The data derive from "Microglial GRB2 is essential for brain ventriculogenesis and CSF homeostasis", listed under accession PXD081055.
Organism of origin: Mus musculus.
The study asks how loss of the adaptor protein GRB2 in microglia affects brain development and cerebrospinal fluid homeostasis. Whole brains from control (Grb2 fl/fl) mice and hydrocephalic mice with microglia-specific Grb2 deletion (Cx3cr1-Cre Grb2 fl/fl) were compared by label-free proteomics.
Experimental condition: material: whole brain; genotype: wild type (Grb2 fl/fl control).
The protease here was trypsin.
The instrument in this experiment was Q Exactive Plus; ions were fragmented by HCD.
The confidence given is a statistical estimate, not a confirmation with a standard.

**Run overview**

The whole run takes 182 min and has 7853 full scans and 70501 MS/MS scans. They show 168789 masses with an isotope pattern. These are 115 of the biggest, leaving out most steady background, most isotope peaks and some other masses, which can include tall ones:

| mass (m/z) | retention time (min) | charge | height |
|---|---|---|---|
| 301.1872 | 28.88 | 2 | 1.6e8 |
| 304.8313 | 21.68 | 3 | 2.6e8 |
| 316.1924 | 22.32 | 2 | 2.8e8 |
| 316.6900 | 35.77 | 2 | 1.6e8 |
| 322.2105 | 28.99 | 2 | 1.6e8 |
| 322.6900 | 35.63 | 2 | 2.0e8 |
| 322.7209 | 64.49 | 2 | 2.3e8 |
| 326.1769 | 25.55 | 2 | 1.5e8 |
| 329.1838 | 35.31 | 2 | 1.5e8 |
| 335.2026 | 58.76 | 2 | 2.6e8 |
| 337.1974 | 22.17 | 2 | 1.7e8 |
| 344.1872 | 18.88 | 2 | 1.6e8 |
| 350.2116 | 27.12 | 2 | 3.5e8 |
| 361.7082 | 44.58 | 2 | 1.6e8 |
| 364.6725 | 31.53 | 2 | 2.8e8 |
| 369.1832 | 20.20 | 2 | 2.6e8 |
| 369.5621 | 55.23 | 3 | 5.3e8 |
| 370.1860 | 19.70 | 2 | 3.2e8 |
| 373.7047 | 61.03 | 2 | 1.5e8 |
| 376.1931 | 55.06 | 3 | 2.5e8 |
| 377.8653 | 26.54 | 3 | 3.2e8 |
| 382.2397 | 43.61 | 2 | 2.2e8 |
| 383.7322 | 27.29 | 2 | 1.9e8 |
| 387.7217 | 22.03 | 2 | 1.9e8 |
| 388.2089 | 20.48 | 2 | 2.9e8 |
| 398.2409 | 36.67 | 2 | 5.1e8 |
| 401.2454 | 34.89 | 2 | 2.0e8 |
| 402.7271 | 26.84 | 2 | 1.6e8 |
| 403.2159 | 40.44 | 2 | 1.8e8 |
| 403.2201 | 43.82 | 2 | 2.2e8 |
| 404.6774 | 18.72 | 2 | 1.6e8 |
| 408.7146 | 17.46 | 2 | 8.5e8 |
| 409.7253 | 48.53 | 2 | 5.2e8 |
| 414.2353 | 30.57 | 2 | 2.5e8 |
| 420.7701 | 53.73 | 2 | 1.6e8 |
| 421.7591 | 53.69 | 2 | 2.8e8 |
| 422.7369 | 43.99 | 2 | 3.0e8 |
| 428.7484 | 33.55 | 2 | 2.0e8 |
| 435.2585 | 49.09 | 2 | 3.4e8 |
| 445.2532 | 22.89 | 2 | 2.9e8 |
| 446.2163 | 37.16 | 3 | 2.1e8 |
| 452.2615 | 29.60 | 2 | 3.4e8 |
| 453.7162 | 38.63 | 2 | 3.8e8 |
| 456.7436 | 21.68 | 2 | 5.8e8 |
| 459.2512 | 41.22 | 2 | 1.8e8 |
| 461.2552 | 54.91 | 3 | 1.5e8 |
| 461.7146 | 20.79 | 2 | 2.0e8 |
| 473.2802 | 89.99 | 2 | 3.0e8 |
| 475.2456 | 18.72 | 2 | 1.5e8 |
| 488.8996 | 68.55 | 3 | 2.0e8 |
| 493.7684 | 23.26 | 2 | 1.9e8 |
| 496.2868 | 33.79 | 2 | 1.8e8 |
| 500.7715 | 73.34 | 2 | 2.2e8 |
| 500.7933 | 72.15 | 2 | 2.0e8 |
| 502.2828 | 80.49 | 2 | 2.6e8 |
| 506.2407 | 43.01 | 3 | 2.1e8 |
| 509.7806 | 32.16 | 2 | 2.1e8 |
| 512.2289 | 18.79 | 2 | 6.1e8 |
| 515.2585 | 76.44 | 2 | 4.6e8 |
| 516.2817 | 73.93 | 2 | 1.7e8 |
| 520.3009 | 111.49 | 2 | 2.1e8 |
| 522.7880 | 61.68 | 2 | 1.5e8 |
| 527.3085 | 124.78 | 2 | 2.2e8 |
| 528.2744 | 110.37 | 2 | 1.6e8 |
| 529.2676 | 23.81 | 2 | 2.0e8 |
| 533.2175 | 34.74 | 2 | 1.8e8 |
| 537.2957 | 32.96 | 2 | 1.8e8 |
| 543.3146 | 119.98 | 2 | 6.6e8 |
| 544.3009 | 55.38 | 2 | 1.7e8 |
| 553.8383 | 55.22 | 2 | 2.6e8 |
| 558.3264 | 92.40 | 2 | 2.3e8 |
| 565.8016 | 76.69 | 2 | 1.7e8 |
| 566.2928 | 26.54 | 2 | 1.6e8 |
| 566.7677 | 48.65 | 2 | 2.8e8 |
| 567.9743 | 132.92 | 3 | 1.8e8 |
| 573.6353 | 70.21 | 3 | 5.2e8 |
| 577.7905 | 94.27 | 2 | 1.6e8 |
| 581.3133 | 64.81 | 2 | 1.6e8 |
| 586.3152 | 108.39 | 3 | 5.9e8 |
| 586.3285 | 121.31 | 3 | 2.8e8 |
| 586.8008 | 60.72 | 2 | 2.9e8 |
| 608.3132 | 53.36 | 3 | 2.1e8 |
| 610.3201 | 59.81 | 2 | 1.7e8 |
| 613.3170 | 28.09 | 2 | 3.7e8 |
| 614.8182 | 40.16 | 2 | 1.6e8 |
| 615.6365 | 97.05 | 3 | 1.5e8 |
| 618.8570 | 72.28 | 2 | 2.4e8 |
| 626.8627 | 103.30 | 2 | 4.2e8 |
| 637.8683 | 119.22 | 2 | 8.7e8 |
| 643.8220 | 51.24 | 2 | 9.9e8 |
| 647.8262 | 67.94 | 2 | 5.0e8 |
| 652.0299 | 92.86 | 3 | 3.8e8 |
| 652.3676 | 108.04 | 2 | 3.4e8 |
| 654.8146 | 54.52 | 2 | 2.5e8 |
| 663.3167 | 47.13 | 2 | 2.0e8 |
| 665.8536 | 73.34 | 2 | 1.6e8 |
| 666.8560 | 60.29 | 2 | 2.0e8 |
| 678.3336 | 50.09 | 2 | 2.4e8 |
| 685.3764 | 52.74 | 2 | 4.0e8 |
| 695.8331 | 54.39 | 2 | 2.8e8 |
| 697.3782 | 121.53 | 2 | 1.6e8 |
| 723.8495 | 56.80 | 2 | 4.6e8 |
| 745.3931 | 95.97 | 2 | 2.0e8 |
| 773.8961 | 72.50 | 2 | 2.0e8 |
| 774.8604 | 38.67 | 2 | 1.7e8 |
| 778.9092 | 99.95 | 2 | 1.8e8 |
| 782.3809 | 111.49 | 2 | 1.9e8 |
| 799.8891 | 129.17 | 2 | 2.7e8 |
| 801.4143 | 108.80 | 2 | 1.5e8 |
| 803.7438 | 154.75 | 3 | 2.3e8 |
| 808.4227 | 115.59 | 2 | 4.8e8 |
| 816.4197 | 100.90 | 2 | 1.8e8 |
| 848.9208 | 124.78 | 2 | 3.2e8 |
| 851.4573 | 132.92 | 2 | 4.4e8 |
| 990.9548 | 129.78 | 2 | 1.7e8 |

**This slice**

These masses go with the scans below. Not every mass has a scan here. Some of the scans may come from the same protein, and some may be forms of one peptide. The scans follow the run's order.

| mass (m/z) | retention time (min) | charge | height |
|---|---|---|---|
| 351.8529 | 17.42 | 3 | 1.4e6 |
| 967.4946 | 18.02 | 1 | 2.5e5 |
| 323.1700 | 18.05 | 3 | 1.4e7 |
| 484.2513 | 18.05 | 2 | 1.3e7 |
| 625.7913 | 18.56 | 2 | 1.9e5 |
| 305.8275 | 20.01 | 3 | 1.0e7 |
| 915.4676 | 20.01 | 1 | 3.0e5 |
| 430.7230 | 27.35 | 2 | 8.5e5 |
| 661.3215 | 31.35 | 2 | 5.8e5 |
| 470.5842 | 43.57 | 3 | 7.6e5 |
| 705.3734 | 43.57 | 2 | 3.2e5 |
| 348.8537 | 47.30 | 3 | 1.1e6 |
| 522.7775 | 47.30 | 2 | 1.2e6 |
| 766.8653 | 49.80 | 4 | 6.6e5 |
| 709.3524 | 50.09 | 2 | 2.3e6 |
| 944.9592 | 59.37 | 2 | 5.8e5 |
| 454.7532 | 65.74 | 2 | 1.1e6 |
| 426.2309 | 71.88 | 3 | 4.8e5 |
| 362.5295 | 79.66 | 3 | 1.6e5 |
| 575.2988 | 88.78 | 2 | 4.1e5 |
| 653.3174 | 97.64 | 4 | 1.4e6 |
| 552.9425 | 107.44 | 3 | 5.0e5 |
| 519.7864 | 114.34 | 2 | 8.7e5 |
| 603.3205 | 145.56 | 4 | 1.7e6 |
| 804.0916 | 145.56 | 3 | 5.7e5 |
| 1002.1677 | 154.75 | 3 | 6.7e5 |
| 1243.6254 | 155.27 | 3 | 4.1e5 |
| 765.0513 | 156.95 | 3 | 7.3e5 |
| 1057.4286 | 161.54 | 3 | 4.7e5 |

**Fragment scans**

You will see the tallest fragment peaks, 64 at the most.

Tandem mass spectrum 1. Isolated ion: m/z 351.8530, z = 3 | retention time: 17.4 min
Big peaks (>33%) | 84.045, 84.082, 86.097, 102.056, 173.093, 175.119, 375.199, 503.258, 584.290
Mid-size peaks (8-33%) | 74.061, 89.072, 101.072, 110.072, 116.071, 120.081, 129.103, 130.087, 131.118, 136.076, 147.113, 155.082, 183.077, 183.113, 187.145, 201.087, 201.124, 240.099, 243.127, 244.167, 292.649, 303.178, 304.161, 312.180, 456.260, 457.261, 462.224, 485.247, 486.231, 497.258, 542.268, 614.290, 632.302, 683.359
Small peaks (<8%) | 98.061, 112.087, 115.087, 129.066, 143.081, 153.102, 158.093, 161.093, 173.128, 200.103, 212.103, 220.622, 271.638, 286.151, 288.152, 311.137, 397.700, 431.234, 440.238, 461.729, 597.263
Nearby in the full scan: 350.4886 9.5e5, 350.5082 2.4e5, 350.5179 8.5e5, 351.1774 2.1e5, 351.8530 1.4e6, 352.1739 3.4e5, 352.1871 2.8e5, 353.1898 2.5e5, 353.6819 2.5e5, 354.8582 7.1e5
Peak labels: 175.119 = y1 +R; 303.178 = y2 +Q; 440.238 = y3 +H; 220.622 = y3++; 497.258 = y4 +G; 584.290 = y5 +S; 292.649 = y5++; 683.359 = y6 +V; 158.093 = y1-NH3; 286.151 = y2-NH3; 397.700 = y7-H2O++; 461.729 = y8-H2O++; 462.224 = y8-NH3++; 84.045 = imm(E-H2O); 86.097 = imm(L/I); 101.072 = imm(Q); 102.056 = imm(E); 110.072 = imm(H); 112.087 = imm(R-NH3)
Candidates, best first:
  LQEVSGHQR - near certain, 99%
Source protein: Kinesin heavy chain isoform 5A (Kif5a, P33175)

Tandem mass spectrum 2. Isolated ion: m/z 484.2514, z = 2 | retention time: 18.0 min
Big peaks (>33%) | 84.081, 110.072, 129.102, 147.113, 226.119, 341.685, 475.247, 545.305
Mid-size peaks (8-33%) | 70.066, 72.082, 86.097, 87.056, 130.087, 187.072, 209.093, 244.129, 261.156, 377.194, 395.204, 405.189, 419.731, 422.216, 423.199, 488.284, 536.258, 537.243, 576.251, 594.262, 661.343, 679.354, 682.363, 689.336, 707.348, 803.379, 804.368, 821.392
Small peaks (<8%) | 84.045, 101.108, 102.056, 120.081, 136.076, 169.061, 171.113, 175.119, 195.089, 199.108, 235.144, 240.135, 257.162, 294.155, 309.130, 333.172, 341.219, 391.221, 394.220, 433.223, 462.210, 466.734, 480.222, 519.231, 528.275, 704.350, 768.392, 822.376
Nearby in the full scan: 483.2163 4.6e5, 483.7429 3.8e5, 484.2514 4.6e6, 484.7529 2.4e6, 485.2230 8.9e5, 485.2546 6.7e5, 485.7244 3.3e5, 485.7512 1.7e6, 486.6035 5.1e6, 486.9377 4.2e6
Peak labels: 147.113 = y1 +K; 261.156 = y2 +N; 488.284 = y5 +GGL; 545.305 = y6 +G; 682.363 = y7 +H; 341.685 = y7++; 391.221 = y8++ +V; 419.731 = y9++ +G; 187.072 = b2 +EG; 423.199 = b4 +VH; 480.222 = b5 +G; 537.243 = b6 +G; 594.262 = b7 +G; 707.348 = b8 +L; 821.392 = b9 +N; 129.102 = y1-H2O; 130.087 = y1-NH3; 244.129 = y2-NH3; 528.275 = y6-NH3; 333.172 = y7-NH3++; 169.061 = b2-H2O; 405.189 = b4-H2O; 462.210 = b5-H2O; 519.231 = b6-H2O; 576.251 = b7-H2O; 689.336 = b8-H2O; 803.379 = b9-H2O; 804.368 = b9-NH3; 102.056 = a1; 395.204 = a4; 679.354 = a8; 475.247 = precursor-H2O++; 171.113 = internal GL; 195.089 = internal HG; 294.155 = internal GVH; 309.130 = internal HGGG; 72.082 = imm(V); 84.045 = imm(E-H2O); 84.081 = imm(K-NH3); 86.097 = imm(L/I); 87.056 = imm(N); 101.108 = imm(K); 110.072 = imm(H)
Candidates, best first:
  EGVHGGGLNK - near certain, 99%
Source protein: Profilin-2 (Pfn2, Q9JJV2)

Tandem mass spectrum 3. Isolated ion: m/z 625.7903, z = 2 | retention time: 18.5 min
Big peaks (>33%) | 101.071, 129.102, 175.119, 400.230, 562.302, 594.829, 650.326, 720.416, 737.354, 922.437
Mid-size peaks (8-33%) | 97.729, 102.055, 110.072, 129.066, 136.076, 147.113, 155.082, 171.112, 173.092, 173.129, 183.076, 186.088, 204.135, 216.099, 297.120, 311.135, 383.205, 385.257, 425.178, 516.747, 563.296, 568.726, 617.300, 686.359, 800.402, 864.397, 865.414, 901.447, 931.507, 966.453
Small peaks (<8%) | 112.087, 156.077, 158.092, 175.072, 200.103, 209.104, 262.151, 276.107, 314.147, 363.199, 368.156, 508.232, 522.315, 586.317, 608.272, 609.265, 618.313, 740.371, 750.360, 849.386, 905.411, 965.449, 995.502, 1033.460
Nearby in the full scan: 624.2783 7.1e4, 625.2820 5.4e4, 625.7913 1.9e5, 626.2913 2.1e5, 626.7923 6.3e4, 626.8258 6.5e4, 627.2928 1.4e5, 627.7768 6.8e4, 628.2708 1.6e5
Peak labels: 175.119 = y1 +R; 400.230 = y3 +PQ; 563.296 = y4 +Y; 650.326 = y5 +S; 737.354 = y6 +S; 865.414 = y7 +Q; 922.437 = y8 +G; 158.092 = y1-NH3; 383.205 = y3-NH3; 905.411 = y8-NH3; 1033.460 = y9-NH3; 516.747 = y9-H2O++; 183.076 = b2-H2O; 311.135 = b3-H2O; 368.156 = b4-H2O; 102.055 = a1; 173.092 = a2; 175.072 = internal SS; 186.088 = internal QG; 200.103 = internal AQ; 216.099 = internal QS; 314.147 = internal QGQ; 101.071 = imm(Q); 112.087 = imm(R-NH3); 136.076 = imm(Y)
Candidates, best first:
  EAQGQSSYPQR - near certain, 99%
Source protein: Regulating synaptic membrane exocytosis 2 (Rims2, D9HP81)

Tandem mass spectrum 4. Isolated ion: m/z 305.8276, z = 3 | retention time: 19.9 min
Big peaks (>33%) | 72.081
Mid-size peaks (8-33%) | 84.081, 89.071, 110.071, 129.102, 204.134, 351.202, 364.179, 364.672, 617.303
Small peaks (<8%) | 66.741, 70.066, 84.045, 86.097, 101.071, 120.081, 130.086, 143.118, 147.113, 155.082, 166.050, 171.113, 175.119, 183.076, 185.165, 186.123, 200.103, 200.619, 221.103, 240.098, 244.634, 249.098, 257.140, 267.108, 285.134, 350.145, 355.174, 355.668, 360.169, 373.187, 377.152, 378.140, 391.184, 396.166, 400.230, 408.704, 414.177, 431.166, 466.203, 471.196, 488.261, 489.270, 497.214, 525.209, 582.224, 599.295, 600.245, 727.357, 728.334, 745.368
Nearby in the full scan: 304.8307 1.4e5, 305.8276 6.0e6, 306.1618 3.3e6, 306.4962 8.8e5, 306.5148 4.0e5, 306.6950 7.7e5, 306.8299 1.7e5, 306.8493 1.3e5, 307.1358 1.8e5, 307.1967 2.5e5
Peak labels: 147.113 = y1 +K; 204.134 = y2 +G; 351.202 = y3 +F; 488.261 = y4 +H; 244.634 = y4++; 617.303 = y5 +E; 745.368 = y6 +Q; 373.187 = y6++; 408.704 = y7++ +A; 171.113 = b2 +VA; 129.102 = y1-H2O; 130.086 = y1-NH3; 186.123 = y2-H2O; 599.295 = y5-H2O; 727.357 = y6-H2O; 728.334 = y6-NH3; 364.179 = y6-H2O++; 364.672 = y6-NH3++; 143.118 = a2; 200.103 = internal AQ; 249.098 = internal EH-H2O; 257.140 = internal HF-CO; 267.108 = internal EH; 285.134 = internal HF; 396.166 = internal EHF-H2O; 414.177 = internal EHF; 466.203 = internal AQEH; 471.196 = internal EHFG; 72.081 = imm(V); 84.045 = imm(E-H2O); 84.081 = imm(K-NH3); 101.071 = imm(Q); 110.071 = imm(H); 120.081 = imm(F)
Candidates, best first:
  VAQEHFGK - near certain, 99%
Source protein: Serotransferrin (Tf, Q921I1) (or a close relative)

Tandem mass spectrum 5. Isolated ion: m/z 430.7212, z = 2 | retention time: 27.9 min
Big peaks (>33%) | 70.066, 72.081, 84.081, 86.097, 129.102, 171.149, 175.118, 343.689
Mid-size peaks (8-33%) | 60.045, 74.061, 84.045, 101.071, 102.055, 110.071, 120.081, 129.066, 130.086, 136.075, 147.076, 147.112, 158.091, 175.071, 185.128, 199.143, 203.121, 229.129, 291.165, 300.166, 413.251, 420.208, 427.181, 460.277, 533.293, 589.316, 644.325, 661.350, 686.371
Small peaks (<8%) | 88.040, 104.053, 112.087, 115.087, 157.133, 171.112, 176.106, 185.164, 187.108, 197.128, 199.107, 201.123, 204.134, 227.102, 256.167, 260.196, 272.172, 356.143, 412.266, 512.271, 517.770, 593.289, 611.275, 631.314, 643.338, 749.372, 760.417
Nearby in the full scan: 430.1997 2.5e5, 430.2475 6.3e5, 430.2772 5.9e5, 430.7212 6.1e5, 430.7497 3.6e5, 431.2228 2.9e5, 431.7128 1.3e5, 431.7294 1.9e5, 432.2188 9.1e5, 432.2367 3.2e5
Peak labels: 147.112 = y1 +K; 260.196 = y2 +L; 460.277 = y4 +EA; 589.316 = y5 +E; 686.371 = y6 +P; 343.689 = y6++; 175.071 = b2 +SS; 129.102 = y1-H2O; 130.086 = y1-NH3; 60.045 = a1; 147.076 = a2; 356.143 = internal PEE; 427.181 = internal PEEA; 70.066 = imm(P); 84.045 = imm(E-H2O); 84.081 = imm(K-NH3); 86.097 = imm(L/I); 102.055 = imm(E)
Candidates, best first:
  SSPEEALK - near certain, 99%
Source protein: Anamorsin (Ciapin1, Q8WTY4)
Likely also present: VVQLEGSK/2 at m/z 430.25, with 199.143 = b2; 291.165 = y3; 420.208 = y4; 533.293 = y5; 661.350 = y6; 760.417 = y7

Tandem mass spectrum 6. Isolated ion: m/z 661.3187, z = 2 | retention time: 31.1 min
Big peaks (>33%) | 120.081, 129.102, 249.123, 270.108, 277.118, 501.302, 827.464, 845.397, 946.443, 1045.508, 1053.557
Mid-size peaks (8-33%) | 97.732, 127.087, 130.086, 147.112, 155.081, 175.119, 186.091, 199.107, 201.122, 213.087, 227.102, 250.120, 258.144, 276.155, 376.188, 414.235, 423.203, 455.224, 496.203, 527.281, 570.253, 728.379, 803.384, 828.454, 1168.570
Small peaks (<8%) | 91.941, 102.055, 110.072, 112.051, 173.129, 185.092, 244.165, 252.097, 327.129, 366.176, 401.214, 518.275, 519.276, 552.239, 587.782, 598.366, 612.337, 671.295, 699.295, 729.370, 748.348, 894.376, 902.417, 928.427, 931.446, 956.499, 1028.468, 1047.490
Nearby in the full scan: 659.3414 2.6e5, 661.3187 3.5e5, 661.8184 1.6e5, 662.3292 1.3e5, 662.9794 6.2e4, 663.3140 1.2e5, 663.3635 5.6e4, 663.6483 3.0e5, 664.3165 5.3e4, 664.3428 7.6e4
Peak labels: 147.112 = y1 +K; 276.155 = y2 +E; 519.276 = y4 +KD; 748.348 = y6 +ND; 845.397 = y7 +P; 423.203 = y7++; 946.443 = y8 +T; 1045.508 = y9 +V; 587.782 = y10++ +E; 277.118 = b2 +FE; 376.188 = b3 +V; 931.446 = b8; 129.102 = y1-H2O; 130.086 = y1-NH3; 258.144 = y2-H2O; 928.427 = y8-H2O; 1028.468 = b9-H2O; 249.123 = a2; 173.129 = internal VT-CO; 199.107 = internal TP; 201.122 = internal VT; 327.129 = internal PND; 455.224 = internal PNDK; 570.253 = internal PNDKD; 699.295 = internal PNDKDE; 102.055 = imm(E); 120.081 = imm(F)
Candidates, best first:
  FEVTPNDKDEK - near certain, 99%
Source protein: Diacylglycerol kinase beta (Dgkb, Q6NS52)
Likely also present: GPDPEPTQPGTVK/2 at m/z 661.83, with 155.081 = b2; 270.108 = b3; 496.203 = b5; 501.302 = y5; 827.464 = y8; 956.499 = y9; 1053.557 = y10

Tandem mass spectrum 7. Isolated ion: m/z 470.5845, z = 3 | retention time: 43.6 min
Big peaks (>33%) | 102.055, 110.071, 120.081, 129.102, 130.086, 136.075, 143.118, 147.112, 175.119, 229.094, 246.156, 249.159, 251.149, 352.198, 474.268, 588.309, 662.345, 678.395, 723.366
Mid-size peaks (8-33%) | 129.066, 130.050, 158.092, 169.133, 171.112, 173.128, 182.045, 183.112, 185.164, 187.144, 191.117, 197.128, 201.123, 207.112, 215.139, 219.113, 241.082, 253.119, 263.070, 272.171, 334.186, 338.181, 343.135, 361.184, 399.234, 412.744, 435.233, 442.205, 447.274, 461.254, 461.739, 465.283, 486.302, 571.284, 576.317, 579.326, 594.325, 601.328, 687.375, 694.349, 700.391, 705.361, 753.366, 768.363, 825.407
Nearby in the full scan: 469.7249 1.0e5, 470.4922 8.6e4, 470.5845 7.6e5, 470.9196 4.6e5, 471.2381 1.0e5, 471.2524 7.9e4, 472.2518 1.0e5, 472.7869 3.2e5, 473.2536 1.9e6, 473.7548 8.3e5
Peak labels: 147.112 = y1 +K; 474.268 = y4 +NNV; 588.309 = y5 +N; 687.375 = y6 +V; 251.149 = b2 +LH; 352.198 = b3 +T; 465.283 = b4 +L; 594.325 = b5 +E; 723.366 = b6 +E; 129.102 = y1-H2O; 130.086 = y1-NH3; 571.284 = y5-NH3; 334.186 = b3-H2O; 447.274 = b4-H2O; 576.317 = b5-H2O; 705.361 = b6-H2O; 343.135 = internal NNN; 442.205 = internal VNNN; 102.055 = imm(E); 110.071 = imm(H)
Candidates, best first:
  LHTLEEVNNNVK - near certain, 99%
Source protein: ADP-ribosylation factor-binding protein GGA3 (Gga3, Q8BMI3)

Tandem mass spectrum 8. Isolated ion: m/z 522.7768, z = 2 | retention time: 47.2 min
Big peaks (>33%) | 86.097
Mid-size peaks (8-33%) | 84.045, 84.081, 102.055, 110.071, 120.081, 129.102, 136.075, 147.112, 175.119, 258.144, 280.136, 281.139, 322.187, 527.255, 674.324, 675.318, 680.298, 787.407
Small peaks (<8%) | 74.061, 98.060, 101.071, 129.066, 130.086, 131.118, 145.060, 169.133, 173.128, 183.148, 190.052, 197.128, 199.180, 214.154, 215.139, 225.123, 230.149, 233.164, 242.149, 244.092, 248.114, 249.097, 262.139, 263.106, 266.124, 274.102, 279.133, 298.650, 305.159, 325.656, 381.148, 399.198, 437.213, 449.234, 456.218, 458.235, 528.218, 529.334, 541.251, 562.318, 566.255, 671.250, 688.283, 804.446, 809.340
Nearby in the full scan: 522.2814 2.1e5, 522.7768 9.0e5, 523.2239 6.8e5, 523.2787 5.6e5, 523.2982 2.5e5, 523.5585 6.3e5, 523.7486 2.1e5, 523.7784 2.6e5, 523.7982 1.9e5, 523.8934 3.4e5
Peak labels: 147.112 = y1 +K; 262.139 = y2 +D; 399.198 = y3 +H; 456.218 = y4 +G; 527.255 = y5 +A; 674.324 = y6 +F; 787.407 = y7 +I; 145.060 = b2 +SG; 258.144 = b3 +I; 129.102 = y1-H2O; 130.086 = y1-NH3; 230.149 = a3; 101.071 = internal AG-CO; 129.066 = internal AG; 381.148 = internal AGHD; 84.081 = imm(K-NH3); 86.097 = imm(L/I); 110.071 = imm(H); 120.081 = imm(F)
Candidates, best first:
  SGIIFAGHDK - near certain, 99%
Source protein: Limbic system-associated membrane protein (Lsamp, Q8BLK3)
Likely also present: QHAFGM(ox)AENEDFR/3 at m/z 523.22, with 175.119 = y1; 266.124 = b2; 322.187 = y2; 437.213 = y3; 541.251 = b5; 566.255 = y4; 680.298 = y5; 688.283 = b6; 809.340 = y6

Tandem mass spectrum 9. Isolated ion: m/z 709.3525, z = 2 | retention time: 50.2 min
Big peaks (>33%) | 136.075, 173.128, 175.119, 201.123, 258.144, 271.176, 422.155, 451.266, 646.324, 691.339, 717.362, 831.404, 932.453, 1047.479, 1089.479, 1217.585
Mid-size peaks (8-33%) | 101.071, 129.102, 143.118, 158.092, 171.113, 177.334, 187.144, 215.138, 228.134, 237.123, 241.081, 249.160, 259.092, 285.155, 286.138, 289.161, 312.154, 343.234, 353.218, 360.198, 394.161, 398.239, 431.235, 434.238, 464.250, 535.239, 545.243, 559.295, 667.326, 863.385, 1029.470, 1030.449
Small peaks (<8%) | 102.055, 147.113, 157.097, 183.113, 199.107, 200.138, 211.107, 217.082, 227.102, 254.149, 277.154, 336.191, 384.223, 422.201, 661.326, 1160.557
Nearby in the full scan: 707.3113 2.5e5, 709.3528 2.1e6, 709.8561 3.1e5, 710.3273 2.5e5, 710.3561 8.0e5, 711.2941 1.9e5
Peak labels: 175.119 = y1 +R; 289.161 = y3 +GG; 360.198 = y4 +A; 431.235 = y5 +A; 559.295 = y6 +Q; 646.324 = y7 +S; 717.362 = y8 +A; 831.404 = y9 +N; 932.453 = y10 +T; 1047.479 = y11 +D; 1160.557 = y12 +L; 1217.585 = y13 +G; 201.123 = b2 +SL; 258.144 = b3 +G; 158.092 = y1-NH3; 1029.470 = y11-H2O; 1030.449 = y11-NH3; 183.113 = b2-H2O; 353.218 = b4-H2O; 173.128 = a2; 143.118 = internal LG-CO; 171.113 = internal LG; 217.082 = internal DT; 286.138 = internal GLD; 101.071 = imm(Q)
Candidates, best first:
  SLGLDTNASQAAGGR - near certain, 99%
Source protein: Raftlin-2 (Rftn2, Q8CHX7)

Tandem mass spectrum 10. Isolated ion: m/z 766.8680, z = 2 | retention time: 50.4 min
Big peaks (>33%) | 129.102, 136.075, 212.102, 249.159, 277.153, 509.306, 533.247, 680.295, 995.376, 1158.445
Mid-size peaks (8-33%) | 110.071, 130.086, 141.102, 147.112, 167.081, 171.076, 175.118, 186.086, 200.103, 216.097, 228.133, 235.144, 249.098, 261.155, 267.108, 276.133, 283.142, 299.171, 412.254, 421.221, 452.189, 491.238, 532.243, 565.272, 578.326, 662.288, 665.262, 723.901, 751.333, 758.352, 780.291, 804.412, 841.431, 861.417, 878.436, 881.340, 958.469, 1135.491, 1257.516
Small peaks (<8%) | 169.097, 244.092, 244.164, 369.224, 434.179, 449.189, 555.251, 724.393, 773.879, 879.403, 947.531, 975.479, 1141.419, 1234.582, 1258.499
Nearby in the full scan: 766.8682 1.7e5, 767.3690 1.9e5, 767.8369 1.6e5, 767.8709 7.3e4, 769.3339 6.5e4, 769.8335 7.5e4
Peak labels: 147.112 = y1 +K; 261.155 = y2 +N; 491.238 = y4 +TE; 804.412 = y7 +ALE; 861.417 = y8 +G; 975.479 = y9 +N; 1135.491 = y10 +C(cam); 1234.582 = y11 +V; 186.086 = b2 +QG; 299.171 = b3 +I; 129.102 = y1-H2O; 130.086 = y1-NH3; 758.352 = precursor-NH3++
Candidates, best first:
  QGIVC(cam)NGALETENK - very likely, 90%
Source protein: Phosphatidylinositol-3,5-bisphosphate 3-phosphatase MTMR3 (Mtmr3, Q8K296)

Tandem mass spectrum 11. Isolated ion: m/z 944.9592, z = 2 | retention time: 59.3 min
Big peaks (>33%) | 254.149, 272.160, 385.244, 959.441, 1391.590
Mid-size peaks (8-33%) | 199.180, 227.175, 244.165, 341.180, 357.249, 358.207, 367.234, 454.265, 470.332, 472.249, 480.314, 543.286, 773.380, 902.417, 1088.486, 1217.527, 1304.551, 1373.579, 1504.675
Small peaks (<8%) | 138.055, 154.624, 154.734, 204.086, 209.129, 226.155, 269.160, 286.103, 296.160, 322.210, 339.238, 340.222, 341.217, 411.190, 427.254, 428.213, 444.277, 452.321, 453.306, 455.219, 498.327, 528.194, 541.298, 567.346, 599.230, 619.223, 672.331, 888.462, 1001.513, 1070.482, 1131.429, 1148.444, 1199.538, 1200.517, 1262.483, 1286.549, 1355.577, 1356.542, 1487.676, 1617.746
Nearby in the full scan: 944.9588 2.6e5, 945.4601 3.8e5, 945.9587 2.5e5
Peak labels: 244.165 = y2 +PK; 358.207 = y3 +N; 472.249 = y4 +N; 543.286 = y5 +A; 672.331 = y6 +E; 773.380 = y7 +T; 902.417 = y8 +E; 959.441 = y9 +G; 1088.486 = y10 +E; 1217.527 = y11 +E; 1304.551 = y12 +S; 1391.590 = y13 +S; 1504.675 = y14 +I; 1617.746 = y15 +L; 272.160 = b3 +GTI; 385.244 = b4 +L; 498.327 = b5 +I; 226.155 = y2-H2O; 341.180 = y3-NH3; 455.219 = y4-NH3; 1070.482 = y10-H2O; 1286.549 = y12-H2O; 1373.579 = y13-H2O; 254.149 = b3-H2O; 367.234 = b4-H2O; 480.314 = b5-H2O; 567.346 = b6-H2O; 357.249 = a4; 470.332 = a5; 199.180 = internal IL-CO; 227.175 = internal IL
Candidates, best first:
  GTILISSEEGETEANNPK - near certain, 99%
Source protein: SUMO-activating enzyme subunit 2 (Uba2, Q9Z1F9)

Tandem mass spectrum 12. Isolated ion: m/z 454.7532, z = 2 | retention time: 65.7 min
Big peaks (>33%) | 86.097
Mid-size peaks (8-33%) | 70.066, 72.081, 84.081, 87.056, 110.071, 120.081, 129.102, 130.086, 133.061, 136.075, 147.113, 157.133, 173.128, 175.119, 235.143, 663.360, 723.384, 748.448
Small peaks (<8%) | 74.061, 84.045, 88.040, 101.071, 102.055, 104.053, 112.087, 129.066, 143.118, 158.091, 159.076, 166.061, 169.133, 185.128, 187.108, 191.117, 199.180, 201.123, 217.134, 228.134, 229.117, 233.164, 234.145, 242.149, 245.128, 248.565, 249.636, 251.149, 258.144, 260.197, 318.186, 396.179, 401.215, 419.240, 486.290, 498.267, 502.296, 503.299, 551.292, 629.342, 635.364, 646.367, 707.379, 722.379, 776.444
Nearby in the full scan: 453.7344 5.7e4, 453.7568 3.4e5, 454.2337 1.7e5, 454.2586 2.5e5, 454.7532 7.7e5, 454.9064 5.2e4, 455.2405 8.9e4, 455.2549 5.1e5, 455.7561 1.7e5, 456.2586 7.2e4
Peak labels: 133.061 = y1 +N; 646.367 = y5; 419.240 = b3 +YVR; 663.360 = b5 +PF; 776.444 = b6 +L; 228.134 = y2-H2O; 229.117 = y2-NH3; 629.342 = y5-NH3; 245.128 = b2-H2O; 235.143 = a2; 635.364 = a5; 748.448 = a6; 70.066 = imm(P); 72.081 = imm(V); 86.097 = imm(L/I); 87.056 = imm(N); 112.087 = imm(R-NH3); 120.081 = imm(F); 136.075 = imm(Y)
Candidates, best first:
  YVRPFLN - very likely, 85%
Source protein: 26S proteasome non-ATPase regulatory subunit 11 (Psmd11, Q8BG32)

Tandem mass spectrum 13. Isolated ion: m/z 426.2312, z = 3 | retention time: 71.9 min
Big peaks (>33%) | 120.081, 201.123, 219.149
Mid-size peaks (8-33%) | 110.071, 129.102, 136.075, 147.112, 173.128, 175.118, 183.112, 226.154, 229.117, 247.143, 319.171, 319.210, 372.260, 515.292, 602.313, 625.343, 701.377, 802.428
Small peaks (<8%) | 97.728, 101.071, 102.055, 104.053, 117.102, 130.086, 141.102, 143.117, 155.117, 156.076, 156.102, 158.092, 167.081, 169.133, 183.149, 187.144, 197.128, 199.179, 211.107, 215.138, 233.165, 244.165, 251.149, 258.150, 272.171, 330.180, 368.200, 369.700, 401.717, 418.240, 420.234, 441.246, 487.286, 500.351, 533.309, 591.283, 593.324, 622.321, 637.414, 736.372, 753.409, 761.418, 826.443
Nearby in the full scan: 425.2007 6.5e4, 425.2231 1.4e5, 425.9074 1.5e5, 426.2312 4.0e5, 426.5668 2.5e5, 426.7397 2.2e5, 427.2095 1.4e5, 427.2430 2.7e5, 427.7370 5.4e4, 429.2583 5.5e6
Peak labels: 147.112 = y1 +K; 372.260 = y3 +PK; 487.286 = y4 +D; 602.313 = y5 +D; 701.377 = y6 +V; 802.428 = y7 +T; 401.717 = y7++; 229.117 = b2 +DL; 129.102 = y1-H2O; 130.086 = y1-NH3; 211.107 = b2-H2O; 201.123 = a2; 219.149 = internal FV-CO; 226.154 = internal PK; 247.143 = internal FV; 120.081 = imm(F)
Candidates, best first:
  DLFVTVDDPKK - near certain, 98%
Source protein: Sorting nexin-30 (Snx30, Q8CE50)

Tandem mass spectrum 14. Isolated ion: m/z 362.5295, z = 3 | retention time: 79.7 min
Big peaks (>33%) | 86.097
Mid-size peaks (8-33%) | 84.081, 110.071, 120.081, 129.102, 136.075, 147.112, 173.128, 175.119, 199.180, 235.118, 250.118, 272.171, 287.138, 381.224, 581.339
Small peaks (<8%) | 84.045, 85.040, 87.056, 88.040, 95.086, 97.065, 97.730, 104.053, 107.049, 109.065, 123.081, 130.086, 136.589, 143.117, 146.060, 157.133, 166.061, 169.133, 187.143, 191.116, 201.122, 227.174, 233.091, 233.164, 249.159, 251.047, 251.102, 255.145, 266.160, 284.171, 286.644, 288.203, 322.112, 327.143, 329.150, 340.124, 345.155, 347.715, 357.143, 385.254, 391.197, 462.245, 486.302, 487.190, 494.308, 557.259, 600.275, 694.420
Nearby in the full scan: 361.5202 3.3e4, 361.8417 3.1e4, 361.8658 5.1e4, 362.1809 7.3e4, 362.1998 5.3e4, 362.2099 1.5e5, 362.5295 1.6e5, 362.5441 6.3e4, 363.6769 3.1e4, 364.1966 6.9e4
Peak labels: 175.119 = y1 +R; 272.171 = y2 +P; 136.589 = y2++; 385.254 = y3 +L; 486.302 = y4 +T; 340.124 = b3 +DSH; 487.190 = b4 +F; 600.275 = b5 +L; 255.145 = y2-NH3; 322.112 = b3-H2O; 88.040 = a1; 86.097 = imm(L/I); 110.071 = imm(H); 120.081 = imm(F)
Candidates, best first:
  DSHFLTLPR - near certain, 99%
Source protein: Regulating synaptic membrane exocytosis 2 (Rims2, D9HP81)
Likely also present: NYLLSLPHK/3 at m/z 362.21, with 147.112 = y1; 284.171 = y2; 381.224 = y3; 391.197 = b3; 494.308 = y4; 581.339 = y5; 694.420 = y6

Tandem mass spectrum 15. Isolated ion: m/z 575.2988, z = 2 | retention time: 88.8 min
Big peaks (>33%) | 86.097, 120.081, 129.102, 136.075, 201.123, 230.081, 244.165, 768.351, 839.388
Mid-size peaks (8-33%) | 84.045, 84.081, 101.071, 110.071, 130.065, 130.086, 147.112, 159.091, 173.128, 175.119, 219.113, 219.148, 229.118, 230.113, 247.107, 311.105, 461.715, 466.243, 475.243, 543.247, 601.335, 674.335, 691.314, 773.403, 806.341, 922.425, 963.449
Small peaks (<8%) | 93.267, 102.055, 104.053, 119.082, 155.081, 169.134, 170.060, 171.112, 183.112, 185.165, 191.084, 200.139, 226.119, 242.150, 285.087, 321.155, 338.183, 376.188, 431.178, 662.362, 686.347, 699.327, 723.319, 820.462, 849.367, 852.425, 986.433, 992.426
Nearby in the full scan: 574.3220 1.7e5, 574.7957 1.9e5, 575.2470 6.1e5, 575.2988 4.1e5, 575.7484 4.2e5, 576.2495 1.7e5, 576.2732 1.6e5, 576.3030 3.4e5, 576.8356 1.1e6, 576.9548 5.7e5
Peak labels: 147.112 = y1 +K; 244.165 = y2 +P; 674.335 = y6; 773.403 = y7 +V; 229.118 = b2 +DL; 376.188 = b3 +F; 129.102 = y1-H2O; 130.086 = y1-NH3; 201.123 = a2; 431.178 = internal TVDD; 84.081 = imm(K-NH3); 86.097 = imm(L/I); 120.081 = imm(F)
Candidates, best first:
  DLFVTVDDPK at M+1 - likely, 70%
Source protein: Sorting nexin-30 (Snx30, Q8CE50), if the peptide is right

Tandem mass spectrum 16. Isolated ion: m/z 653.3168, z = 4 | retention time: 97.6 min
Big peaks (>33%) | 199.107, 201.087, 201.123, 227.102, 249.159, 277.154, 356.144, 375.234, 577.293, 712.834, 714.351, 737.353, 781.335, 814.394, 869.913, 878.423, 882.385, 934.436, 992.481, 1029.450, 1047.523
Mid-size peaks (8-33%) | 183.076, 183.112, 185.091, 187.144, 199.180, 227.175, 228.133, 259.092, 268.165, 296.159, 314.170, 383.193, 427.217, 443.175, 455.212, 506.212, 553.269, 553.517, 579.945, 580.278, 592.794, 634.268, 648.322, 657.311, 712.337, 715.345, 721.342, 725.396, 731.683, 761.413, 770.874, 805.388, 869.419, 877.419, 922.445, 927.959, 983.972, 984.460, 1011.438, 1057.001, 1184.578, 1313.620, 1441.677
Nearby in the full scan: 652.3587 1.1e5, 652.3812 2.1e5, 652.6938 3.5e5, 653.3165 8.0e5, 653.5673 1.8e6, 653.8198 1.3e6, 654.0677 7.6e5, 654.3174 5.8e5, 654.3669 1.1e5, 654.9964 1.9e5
Peak labels: 375.234 = y3 +SLR; 577.293 = y5 +SD; 714.351 = y6 +H; 877.419 = y7 +Y; 934.436 = y8 +G; 1047.523 = y9 +L; 1184.578 = y10 +H; 592.794 = y10++; 1313.620 = y11 +E; 657.311 = y11++; 1441.677 = y12 +Q; 721.342 = y12++; 770.874 = y13++ +V; 814.394 = y14++ +S; 878.423 = y15++ +Q; 927.959 = y16++ +V; 992.481 = y17++ +E; 1057.001 = y18++ +E; 737.353 = y19+++ +P; 201.087 = b2 +EA; 314.170 = b3 +L; 712.337 = y12-H2O++; 712.834 = y12-NH3++; 805.388 = y14-H2O++; 869.419 = y15-H2O++; 869.913 = y15-NH3++; 983.972 = y17-NH3++; 183.076 = b2-H2O; 296.159 = b3-H2O; 383.193 = b4-H2O; 183.112 = internal LS-H2O; 185.091 = internal SP; 199.107 = internal PE-CO; 201.123 = internal LS; 227.102 = internal PE; 228.133 = internal VQ; 259.092 = internal EE; 356.144 = internal PEE; 427.217 = internal LSPE; 443.175 = internal SPEE; 455.212 = internal PEEV
Candidates, best first:
  EALSPEEVQSVQEHLGYHSDSLR - near certain, 99%
Source protein: Anamorsin (Ciapin1, Q8WTY4)

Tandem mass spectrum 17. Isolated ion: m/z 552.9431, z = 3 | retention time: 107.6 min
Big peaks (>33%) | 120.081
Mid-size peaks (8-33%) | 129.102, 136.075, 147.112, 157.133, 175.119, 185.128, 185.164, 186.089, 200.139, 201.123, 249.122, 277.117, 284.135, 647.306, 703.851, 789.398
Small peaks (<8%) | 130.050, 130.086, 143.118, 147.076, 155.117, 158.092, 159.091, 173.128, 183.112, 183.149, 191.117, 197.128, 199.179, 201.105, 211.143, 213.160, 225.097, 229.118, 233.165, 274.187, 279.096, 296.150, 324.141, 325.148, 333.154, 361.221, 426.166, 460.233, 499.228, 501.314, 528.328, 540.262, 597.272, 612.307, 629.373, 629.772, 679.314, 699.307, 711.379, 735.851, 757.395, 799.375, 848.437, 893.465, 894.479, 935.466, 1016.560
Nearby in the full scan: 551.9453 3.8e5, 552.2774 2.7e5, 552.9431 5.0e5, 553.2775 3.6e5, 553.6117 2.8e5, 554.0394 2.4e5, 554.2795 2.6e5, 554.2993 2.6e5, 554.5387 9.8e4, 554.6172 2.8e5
Peak labels: 147.076 = y1 +Q; 284.135 = y2 +H; 499.228 = y4 +SQ; 612.307 = y5 +I; 711.379 = y6 +V; 848.437 = y7 +H; 935.466 = y8 +S; 277.117 = b2 +FE; 130.050 = y1-NH3; 249.122 = a2; 333.154 = internal NAF; 120.081 = imm(F)
Candidates, best first:
  FENAFLSHVISQHQ - very likely, 95%
Source protein: ATP synthase F(1) complex subunit alpha, mitochondrial (Atp5f1a, Q03265)

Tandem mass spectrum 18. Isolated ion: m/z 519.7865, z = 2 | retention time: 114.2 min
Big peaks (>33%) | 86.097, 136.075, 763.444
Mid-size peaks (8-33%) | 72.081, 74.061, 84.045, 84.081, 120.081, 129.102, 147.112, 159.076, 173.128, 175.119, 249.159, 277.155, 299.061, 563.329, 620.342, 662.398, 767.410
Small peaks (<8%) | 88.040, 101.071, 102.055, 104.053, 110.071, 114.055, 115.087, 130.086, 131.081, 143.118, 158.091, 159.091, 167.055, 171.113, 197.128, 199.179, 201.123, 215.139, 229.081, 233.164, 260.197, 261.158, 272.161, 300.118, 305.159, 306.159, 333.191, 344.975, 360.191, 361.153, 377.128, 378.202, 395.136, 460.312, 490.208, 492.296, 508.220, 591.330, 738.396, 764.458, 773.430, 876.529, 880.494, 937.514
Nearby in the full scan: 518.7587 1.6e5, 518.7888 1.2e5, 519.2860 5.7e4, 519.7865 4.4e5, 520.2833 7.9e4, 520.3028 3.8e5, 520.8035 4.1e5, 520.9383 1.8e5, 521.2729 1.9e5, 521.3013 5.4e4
Peak labels: 147.112 = y1 +K; 260.197 = y2 +I; 460.312 = y4 +SL; 620.342 = y5 +C(cam); 767.410 = y6 +F; 880.494 = y7 +L; 937.514 = y8 +G; 159.076 = b2 +TG; 272.161 = b3 +L; 129.102 = y1-H2O; 130.086 = y1-NH3; 74.061 = a1; 131.081 = a2; 361.153 = internal C(cam)SL; 377.128 = internal FC(cam)S-H2O; 395.136 = internal FC(cam)S; 508.220 = internal LFC(cam)S; 84.081 = imm(K-NH3); 86.097 = imm(L/I); 120.081 = imm(F)
Candidates, best first:
  TGLFC(cam)SLIK - near certain, 99%
Source protein: Diacylglycerol kinase beta (Dgkb, Q6NS52)
Likely also present: YLTVAAVFR/2 at m/z 520.30, with 175.119 = y1; 277.155 = b2; 378.202 = b3; 563.329 = y5; 662.398 = y6; 763.444 = y7; 876.529 = y8

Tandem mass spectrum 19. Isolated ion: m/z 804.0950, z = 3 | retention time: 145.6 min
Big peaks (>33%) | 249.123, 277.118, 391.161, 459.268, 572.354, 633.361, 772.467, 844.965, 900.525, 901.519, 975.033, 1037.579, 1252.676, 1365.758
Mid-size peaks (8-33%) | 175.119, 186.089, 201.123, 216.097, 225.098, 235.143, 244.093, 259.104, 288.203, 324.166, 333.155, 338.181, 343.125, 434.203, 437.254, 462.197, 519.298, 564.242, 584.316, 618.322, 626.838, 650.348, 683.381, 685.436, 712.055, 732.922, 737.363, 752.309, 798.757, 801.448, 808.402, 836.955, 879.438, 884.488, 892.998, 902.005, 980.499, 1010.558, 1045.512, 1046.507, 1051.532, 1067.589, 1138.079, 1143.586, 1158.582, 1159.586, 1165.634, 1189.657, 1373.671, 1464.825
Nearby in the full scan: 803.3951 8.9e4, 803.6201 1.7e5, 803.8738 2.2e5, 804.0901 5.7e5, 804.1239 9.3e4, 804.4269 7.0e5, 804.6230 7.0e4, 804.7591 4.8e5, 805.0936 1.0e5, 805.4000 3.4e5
Compared with scan 17, this peptide measures about 753.46 Da heavier. Shared peaks include scan 17's b2. Moved by the same mass: scan 17's y1 to 900.525 (y8 here), y2 to 1037.579 (y9 here), y4 to 1252.676 (y11 here), y5 to 1365.758 (y12 here), y6 to 1464.825 (y13 here).
Peak labels: 175.119 = y1 +R; 288.203 = y2 +I; 459.268 = y4 +GN; 572.354 = y5 +L; 685.436 = y6 +L; 772.467 = y7 +S; 900.525 = y8 +Q; 1037.579 = y9 +H; 519.298 = y9++; 1165.634 = y10 +Q; 1252.676 = y11 +S; 626.838 = y11++; 1365.758 = y12 +I; 683.381 = y12++; 1464.825 = y13 +V; 732.922 = y13++; 801.448 = y14++ +H; 844.965 = y15++ +S; 975.033 = y17++ +FL; 1010.558 = y18++ +A; 1067.589 = y19++ +N; 712.055 = y19+++; 277.118 = b2 +FE; 391.161 = b3 +N; 462.197 = b4 +A; 1045.512 = b9; 1158.582 = b10 +I; 1373.671 = b12 +SQ; 618.322 = y11-NH3++; 892.998 = y16-NH3++; 259.104 = b2-H2O; 249.123 = a2; 434.203 = a4; 186.089 = internal NA; 201.123 = internal LS; 216.097 = internal SQ; 225.098 = internal SH; 244.093 = internal EN; 324.166 = internal SHV; 333.155 = internal NAF; 338.181 = internal LSH; 437.254 = internal LSHV; 1046.507 = b9 13C
Candidates, best first:
  FENAFLSHVISQHQSLLGNIR - near certain, 99%
Source protein: ATP synthase F(1) complex subunit alpha, mitochondrial (Atp5f1a, Q03265)

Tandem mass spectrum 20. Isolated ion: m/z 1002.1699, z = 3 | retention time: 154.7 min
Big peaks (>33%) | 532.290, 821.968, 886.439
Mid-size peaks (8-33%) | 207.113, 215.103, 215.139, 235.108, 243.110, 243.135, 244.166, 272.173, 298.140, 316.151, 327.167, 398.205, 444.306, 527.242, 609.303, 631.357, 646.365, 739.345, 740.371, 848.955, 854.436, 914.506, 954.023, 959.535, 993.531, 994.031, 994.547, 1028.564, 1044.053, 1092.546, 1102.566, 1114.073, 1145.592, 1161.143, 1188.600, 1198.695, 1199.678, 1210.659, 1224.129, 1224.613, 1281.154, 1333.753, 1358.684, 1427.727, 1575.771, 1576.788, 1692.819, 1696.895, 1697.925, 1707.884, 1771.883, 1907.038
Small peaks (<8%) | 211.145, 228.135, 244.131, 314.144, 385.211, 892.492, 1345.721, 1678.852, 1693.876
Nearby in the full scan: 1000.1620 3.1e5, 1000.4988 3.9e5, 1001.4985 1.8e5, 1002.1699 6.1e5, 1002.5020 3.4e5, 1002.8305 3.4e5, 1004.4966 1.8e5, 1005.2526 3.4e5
Peak labels: 1092.546 = y10; 1771.883 = y17; 886.439 = y17++; 1114.073 = y22++; 1575.771 = b16; 854.436 = y17-CH4SO++; 1576.788 = b16 13C
Candidates, best first:
  ESSFDVILSGVVPGSTSLHSAEVLAEM(ox)AR - toss-up, 60%
Source protein: Anamorsin (Ciapin1, Q8WTY4), if the peptide is right

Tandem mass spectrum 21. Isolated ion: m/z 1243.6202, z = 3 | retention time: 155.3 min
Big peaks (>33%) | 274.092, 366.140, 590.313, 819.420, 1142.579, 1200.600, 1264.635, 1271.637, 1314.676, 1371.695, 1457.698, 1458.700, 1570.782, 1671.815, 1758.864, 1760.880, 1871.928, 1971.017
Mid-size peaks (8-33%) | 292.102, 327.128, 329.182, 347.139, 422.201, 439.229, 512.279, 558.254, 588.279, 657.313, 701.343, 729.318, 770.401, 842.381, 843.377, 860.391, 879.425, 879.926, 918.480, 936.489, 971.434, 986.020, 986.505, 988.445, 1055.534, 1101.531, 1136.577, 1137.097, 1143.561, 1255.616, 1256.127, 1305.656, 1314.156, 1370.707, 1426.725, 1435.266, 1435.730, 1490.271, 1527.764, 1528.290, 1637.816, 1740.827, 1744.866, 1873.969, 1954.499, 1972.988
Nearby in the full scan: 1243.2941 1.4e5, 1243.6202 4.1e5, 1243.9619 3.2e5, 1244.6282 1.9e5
Peak labels: 590.313 = y5; 819.420 = y7 +TQ; 918.480 = y8 +V; 1055.534 = y9 +H; 1142.579 = y10 +S; 1271.637 = y11 +E; 1570.782 = y13 +LW; 1671.815 = y14 +T; 1758.864 = y15 +S; 879.926 = y15++; 1871.928 = y16 +L; 936.489 = y16++; 1971.017 = y17 +V; 986.020 = y17++; 1264.635 = y22++; 1314.156 = y23++ +V; 1370.707 = y24++ +L; 329.182 = b3 +LQS; 588.279 = b5 +QM; 860.391 = b8 +SGQ; 988.445 = b9 +Q; 1101.531 = b10 +L; 1200.600 = b11 +V; 1457.698 = b13 +EQ; 701.343 = y6-NH3; 1255.616 = y22-H2O++; 1256.127 = y22-NH3++; 1305.656 = y23-NH3++; 1490.271 = y26-NH3++; 439.229 = b4-H2O; 842.381 = b8-H2O; 843.377 = b8-NH3; 971.434 = b9-NH3; 1740.827 = b16-NH3; 347.139 = internal SQM; 1458.700 = b13 13C
Candidates, best first:
  LQSQMSGQQLVEQSNVVLSTLWESHVTQSQVEK at M+1 - very likely, 85%
Source protein: Bifunctional coenzyme A synthase (Coasy, Q9DBL7)

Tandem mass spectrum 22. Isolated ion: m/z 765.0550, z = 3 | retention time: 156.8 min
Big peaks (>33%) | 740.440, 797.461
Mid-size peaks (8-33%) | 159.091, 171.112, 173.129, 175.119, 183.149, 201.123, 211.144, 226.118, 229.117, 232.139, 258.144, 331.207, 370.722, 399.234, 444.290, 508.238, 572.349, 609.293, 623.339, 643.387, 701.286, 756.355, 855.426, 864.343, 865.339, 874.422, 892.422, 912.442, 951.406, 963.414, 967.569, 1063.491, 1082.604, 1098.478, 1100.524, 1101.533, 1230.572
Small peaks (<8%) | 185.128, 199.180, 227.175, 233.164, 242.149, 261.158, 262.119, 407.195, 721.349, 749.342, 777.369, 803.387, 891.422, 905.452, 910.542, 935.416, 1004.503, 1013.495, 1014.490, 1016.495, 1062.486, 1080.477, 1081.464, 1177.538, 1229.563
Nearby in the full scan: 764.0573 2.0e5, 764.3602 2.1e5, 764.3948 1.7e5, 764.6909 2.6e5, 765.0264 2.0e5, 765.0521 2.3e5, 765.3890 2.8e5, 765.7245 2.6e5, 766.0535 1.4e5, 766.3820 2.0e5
Peak labels: 175.119 = y1 +R; 232.139 = y2 +G; 331.207 = y3 +V; 444.290 = y4 +L; 572.349 = y5 +Q; 643.387 = y6 +A; 740.440 = y7 +P; 370.722 = y7++; 797.461 = y8 +G; 399.234 = y8++; 910.542 = y9 +L; 967.569 = y10 +G; 1082.604 = y11 +D; 185.128 = b2 +LA; 749.342 = b7; 951.406 = b9 +SD; 1098.478 = b10 +F; 1080.477 = b10-H2O; 721.349 = a7; 171.112 = internal GL; 201.123 = internal LD-CO; 226.118 = internal GPA; 229.117 = internal LD; 233.164 = internal FL-CO; 242.149 = internal QL; 261.158 = internal FL
Candidates, best first:
  LASDSQFSDFLDGLGPAQLVGR - near certain, 99%
Source protein: Regulating synaptic membrane exocytosis 2 (Rims2, D9HP81)
Likely also present: WGEAGAEYVVESTGVFTTMEK/3 at m/z 764.36, with 407.195 = y3; 508.238 = y4; 609.293 = y5; 701.286 = b7; 756.355 = y6; 855.426 = y7; 912.442 = y8; 963.414 = b9; 1013.495 = y9; 1062.486 = b10; 1100.524 = y10; 1229.563 = y11

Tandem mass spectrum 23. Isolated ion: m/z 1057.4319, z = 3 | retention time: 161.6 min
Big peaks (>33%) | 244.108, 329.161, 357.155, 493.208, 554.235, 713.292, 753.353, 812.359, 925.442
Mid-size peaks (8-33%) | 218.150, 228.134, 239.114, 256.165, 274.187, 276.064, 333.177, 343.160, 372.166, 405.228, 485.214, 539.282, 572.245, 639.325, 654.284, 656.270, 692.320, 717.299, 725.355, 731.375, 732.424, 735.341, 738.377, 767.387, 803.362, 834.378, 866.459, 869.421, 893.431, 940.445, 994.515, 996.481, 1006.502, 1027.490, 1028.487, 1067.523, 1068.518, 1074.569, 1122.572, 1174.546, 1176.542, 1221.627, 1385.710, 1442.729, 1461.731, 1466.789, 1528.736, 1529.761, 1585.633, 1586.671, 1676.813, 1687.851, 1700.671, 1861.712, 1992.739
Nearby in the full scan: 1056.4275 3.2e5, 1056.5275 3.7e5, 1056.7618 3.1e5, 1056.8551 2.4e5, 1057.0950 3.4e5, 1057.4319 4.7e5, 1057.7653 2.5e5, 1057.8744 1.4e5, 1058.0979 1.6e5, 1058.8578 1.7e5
Peak labels: 218.150 = y2 +AK; 333.177 = y3 +D; 493.208 = y4 +C(cam); 656.270 = y5 +Y; 713.292 = y6 +G; 812.359 = y7 +V; 925.442 = y8 +I; 996.481 = y9 +A; 1067.523 = y10 +A; 244.108 = b2 +GW; 372.166 = b3 +Q; 1585.633 = precursor++; 256.165 = internal AAI; 343.160 = internal DNL; 1068.518 = y10 13C
Candidates, best first:
  GWQSYVDNLMC(cam)DGC(cam)C(cam)QEAAIVGYC(cam)DAK - very likely, 90%
Source protein: Profilin-2 (Pfn2, Q9JJV2)

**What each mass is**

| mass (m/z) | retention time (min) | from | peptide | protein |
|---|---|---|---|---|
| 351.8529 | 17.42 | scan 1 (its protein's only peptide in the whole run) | LQEVSGHQR | Kif5a (rests on one peptide) |
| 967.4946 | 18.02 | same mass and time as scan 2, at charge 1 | EGVHGGGLNK | Pfn2 |
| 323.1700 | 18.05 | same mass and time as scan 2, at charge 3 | EGVHGGGLNK | Pfn2 |
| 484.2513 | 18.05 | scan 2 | EGVHGGGLNK | Pfn2 |
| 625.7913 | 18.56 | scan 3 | EAQGQSSYPQR | Rims2 |
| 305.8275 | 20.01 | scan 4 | VAQEHFGK | Tf (or a close relative) |
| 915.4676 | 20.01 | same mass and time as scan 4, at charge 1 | VAQEHFGK | Tf (or a close relative) |
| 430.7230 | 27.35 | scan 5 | SSPEEALK | Ciapin1 |
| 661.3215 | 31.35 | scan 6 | FEVTPNDKDEK | Dgkb |
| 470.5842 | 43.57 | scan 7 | LHTLEEVNNNVK | Gga3 |
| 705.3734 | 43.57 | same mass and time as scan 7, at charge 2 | LHTLEEVNNNVK | Gga3 |
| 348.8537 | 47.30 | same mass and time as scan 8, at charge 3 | SGIIFAGHDK | Lsamp |
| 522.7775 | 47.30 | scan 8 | SGIIFAGHDK | Lsamp |
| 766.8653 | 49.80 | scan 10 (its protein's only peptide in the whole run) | QGIVC(cam)NGALETENK | Mtmr3 (rests on one peptide) |
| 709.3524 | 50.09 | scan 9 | SLGLDTNASQAAGGR | Rftn2 |
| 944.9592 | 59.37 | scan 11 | GTILISSEEGETEANNPK | Uba2 |
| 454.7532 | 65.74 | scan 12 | YVRPFLN | Psmd11 |
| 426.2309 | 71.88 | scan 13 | DLFVTVDDPKK | Snx30 |
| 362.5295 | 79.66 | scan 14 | DSHFLTLPR | Rims2 |
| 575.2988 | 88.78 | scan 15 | DLFVTVDDPK at M+1 (uncertain) | Snx30, if the peptide is right |
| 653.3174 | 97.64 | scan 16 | EALSPEEVQSVQEHLGYHSDSLR | Ciapin1 |
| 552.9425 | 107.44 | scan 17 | FENAFLSHVISQHQ | Atp5f1a |
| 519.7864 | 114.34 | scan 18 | TGLFC(cam)SLIK | Dgkb |
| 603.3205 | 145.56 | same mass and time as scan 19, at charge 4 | FENAFLSHVISQHQSLLGNIR | Atp5f1a |
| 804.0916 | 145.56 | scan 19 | FENAFLSHVISQHQSLLGNIR | Atp5f1a |
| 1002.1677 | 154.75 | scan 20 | ESSFDVILSGVVPGSTSLHSAEVLAEM(ox)AR (uncertain) | Ciapin1, if the peptide is right |
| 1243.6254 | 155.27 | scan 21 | LQSQMSGQQLVEQSNVVLSTLWESHVTQSQVEK at M+1 | Coasy |
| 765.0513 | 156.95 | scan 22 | LASDSQFSDFLDGLGPAQLVGR | Rims2 |
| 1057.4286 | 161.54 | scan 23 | GWQSYVDNLMC(cam)DGC(cam)C(cam)QEAAIVGYC(cam)DAK | Pfn2 |

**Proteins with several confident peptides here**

- Scans 2 and 23: 2 peptides of Profilin-2 (Pfn2, Q9JJV2). These scans cover residues 3-29 and 117-126 of its 140 residues.
- Scans 3, 14 and 22: 3 peptides of Regulating synaptic membrane exocytosis 2 (Rims2, D9HP81). These scans cover residues 417-427, 1043-1051 and 1390-1411 of its 1572 residues.
- Scans 5 and 16: 2 peptides of Anamorsin (Ciapin1, Q8WTY4). These scans cover residues 19-26 and 133-155 of its 309 residues. Scan 20 may belong here too.
- Scans 6 and 18: 2 peptides of Diacylglycerol kinase beta (Dgkb, Q6NS52). These scans cover residues 562-572 and 786-794 of its 802 residues.
- Scans 17 and 19: 2 peptides of ATP synthase F(1) complex subunit alpha, mitochondrial (Atp5f1a, Q03265). These scans cover residues 507-527 of its 553 residues.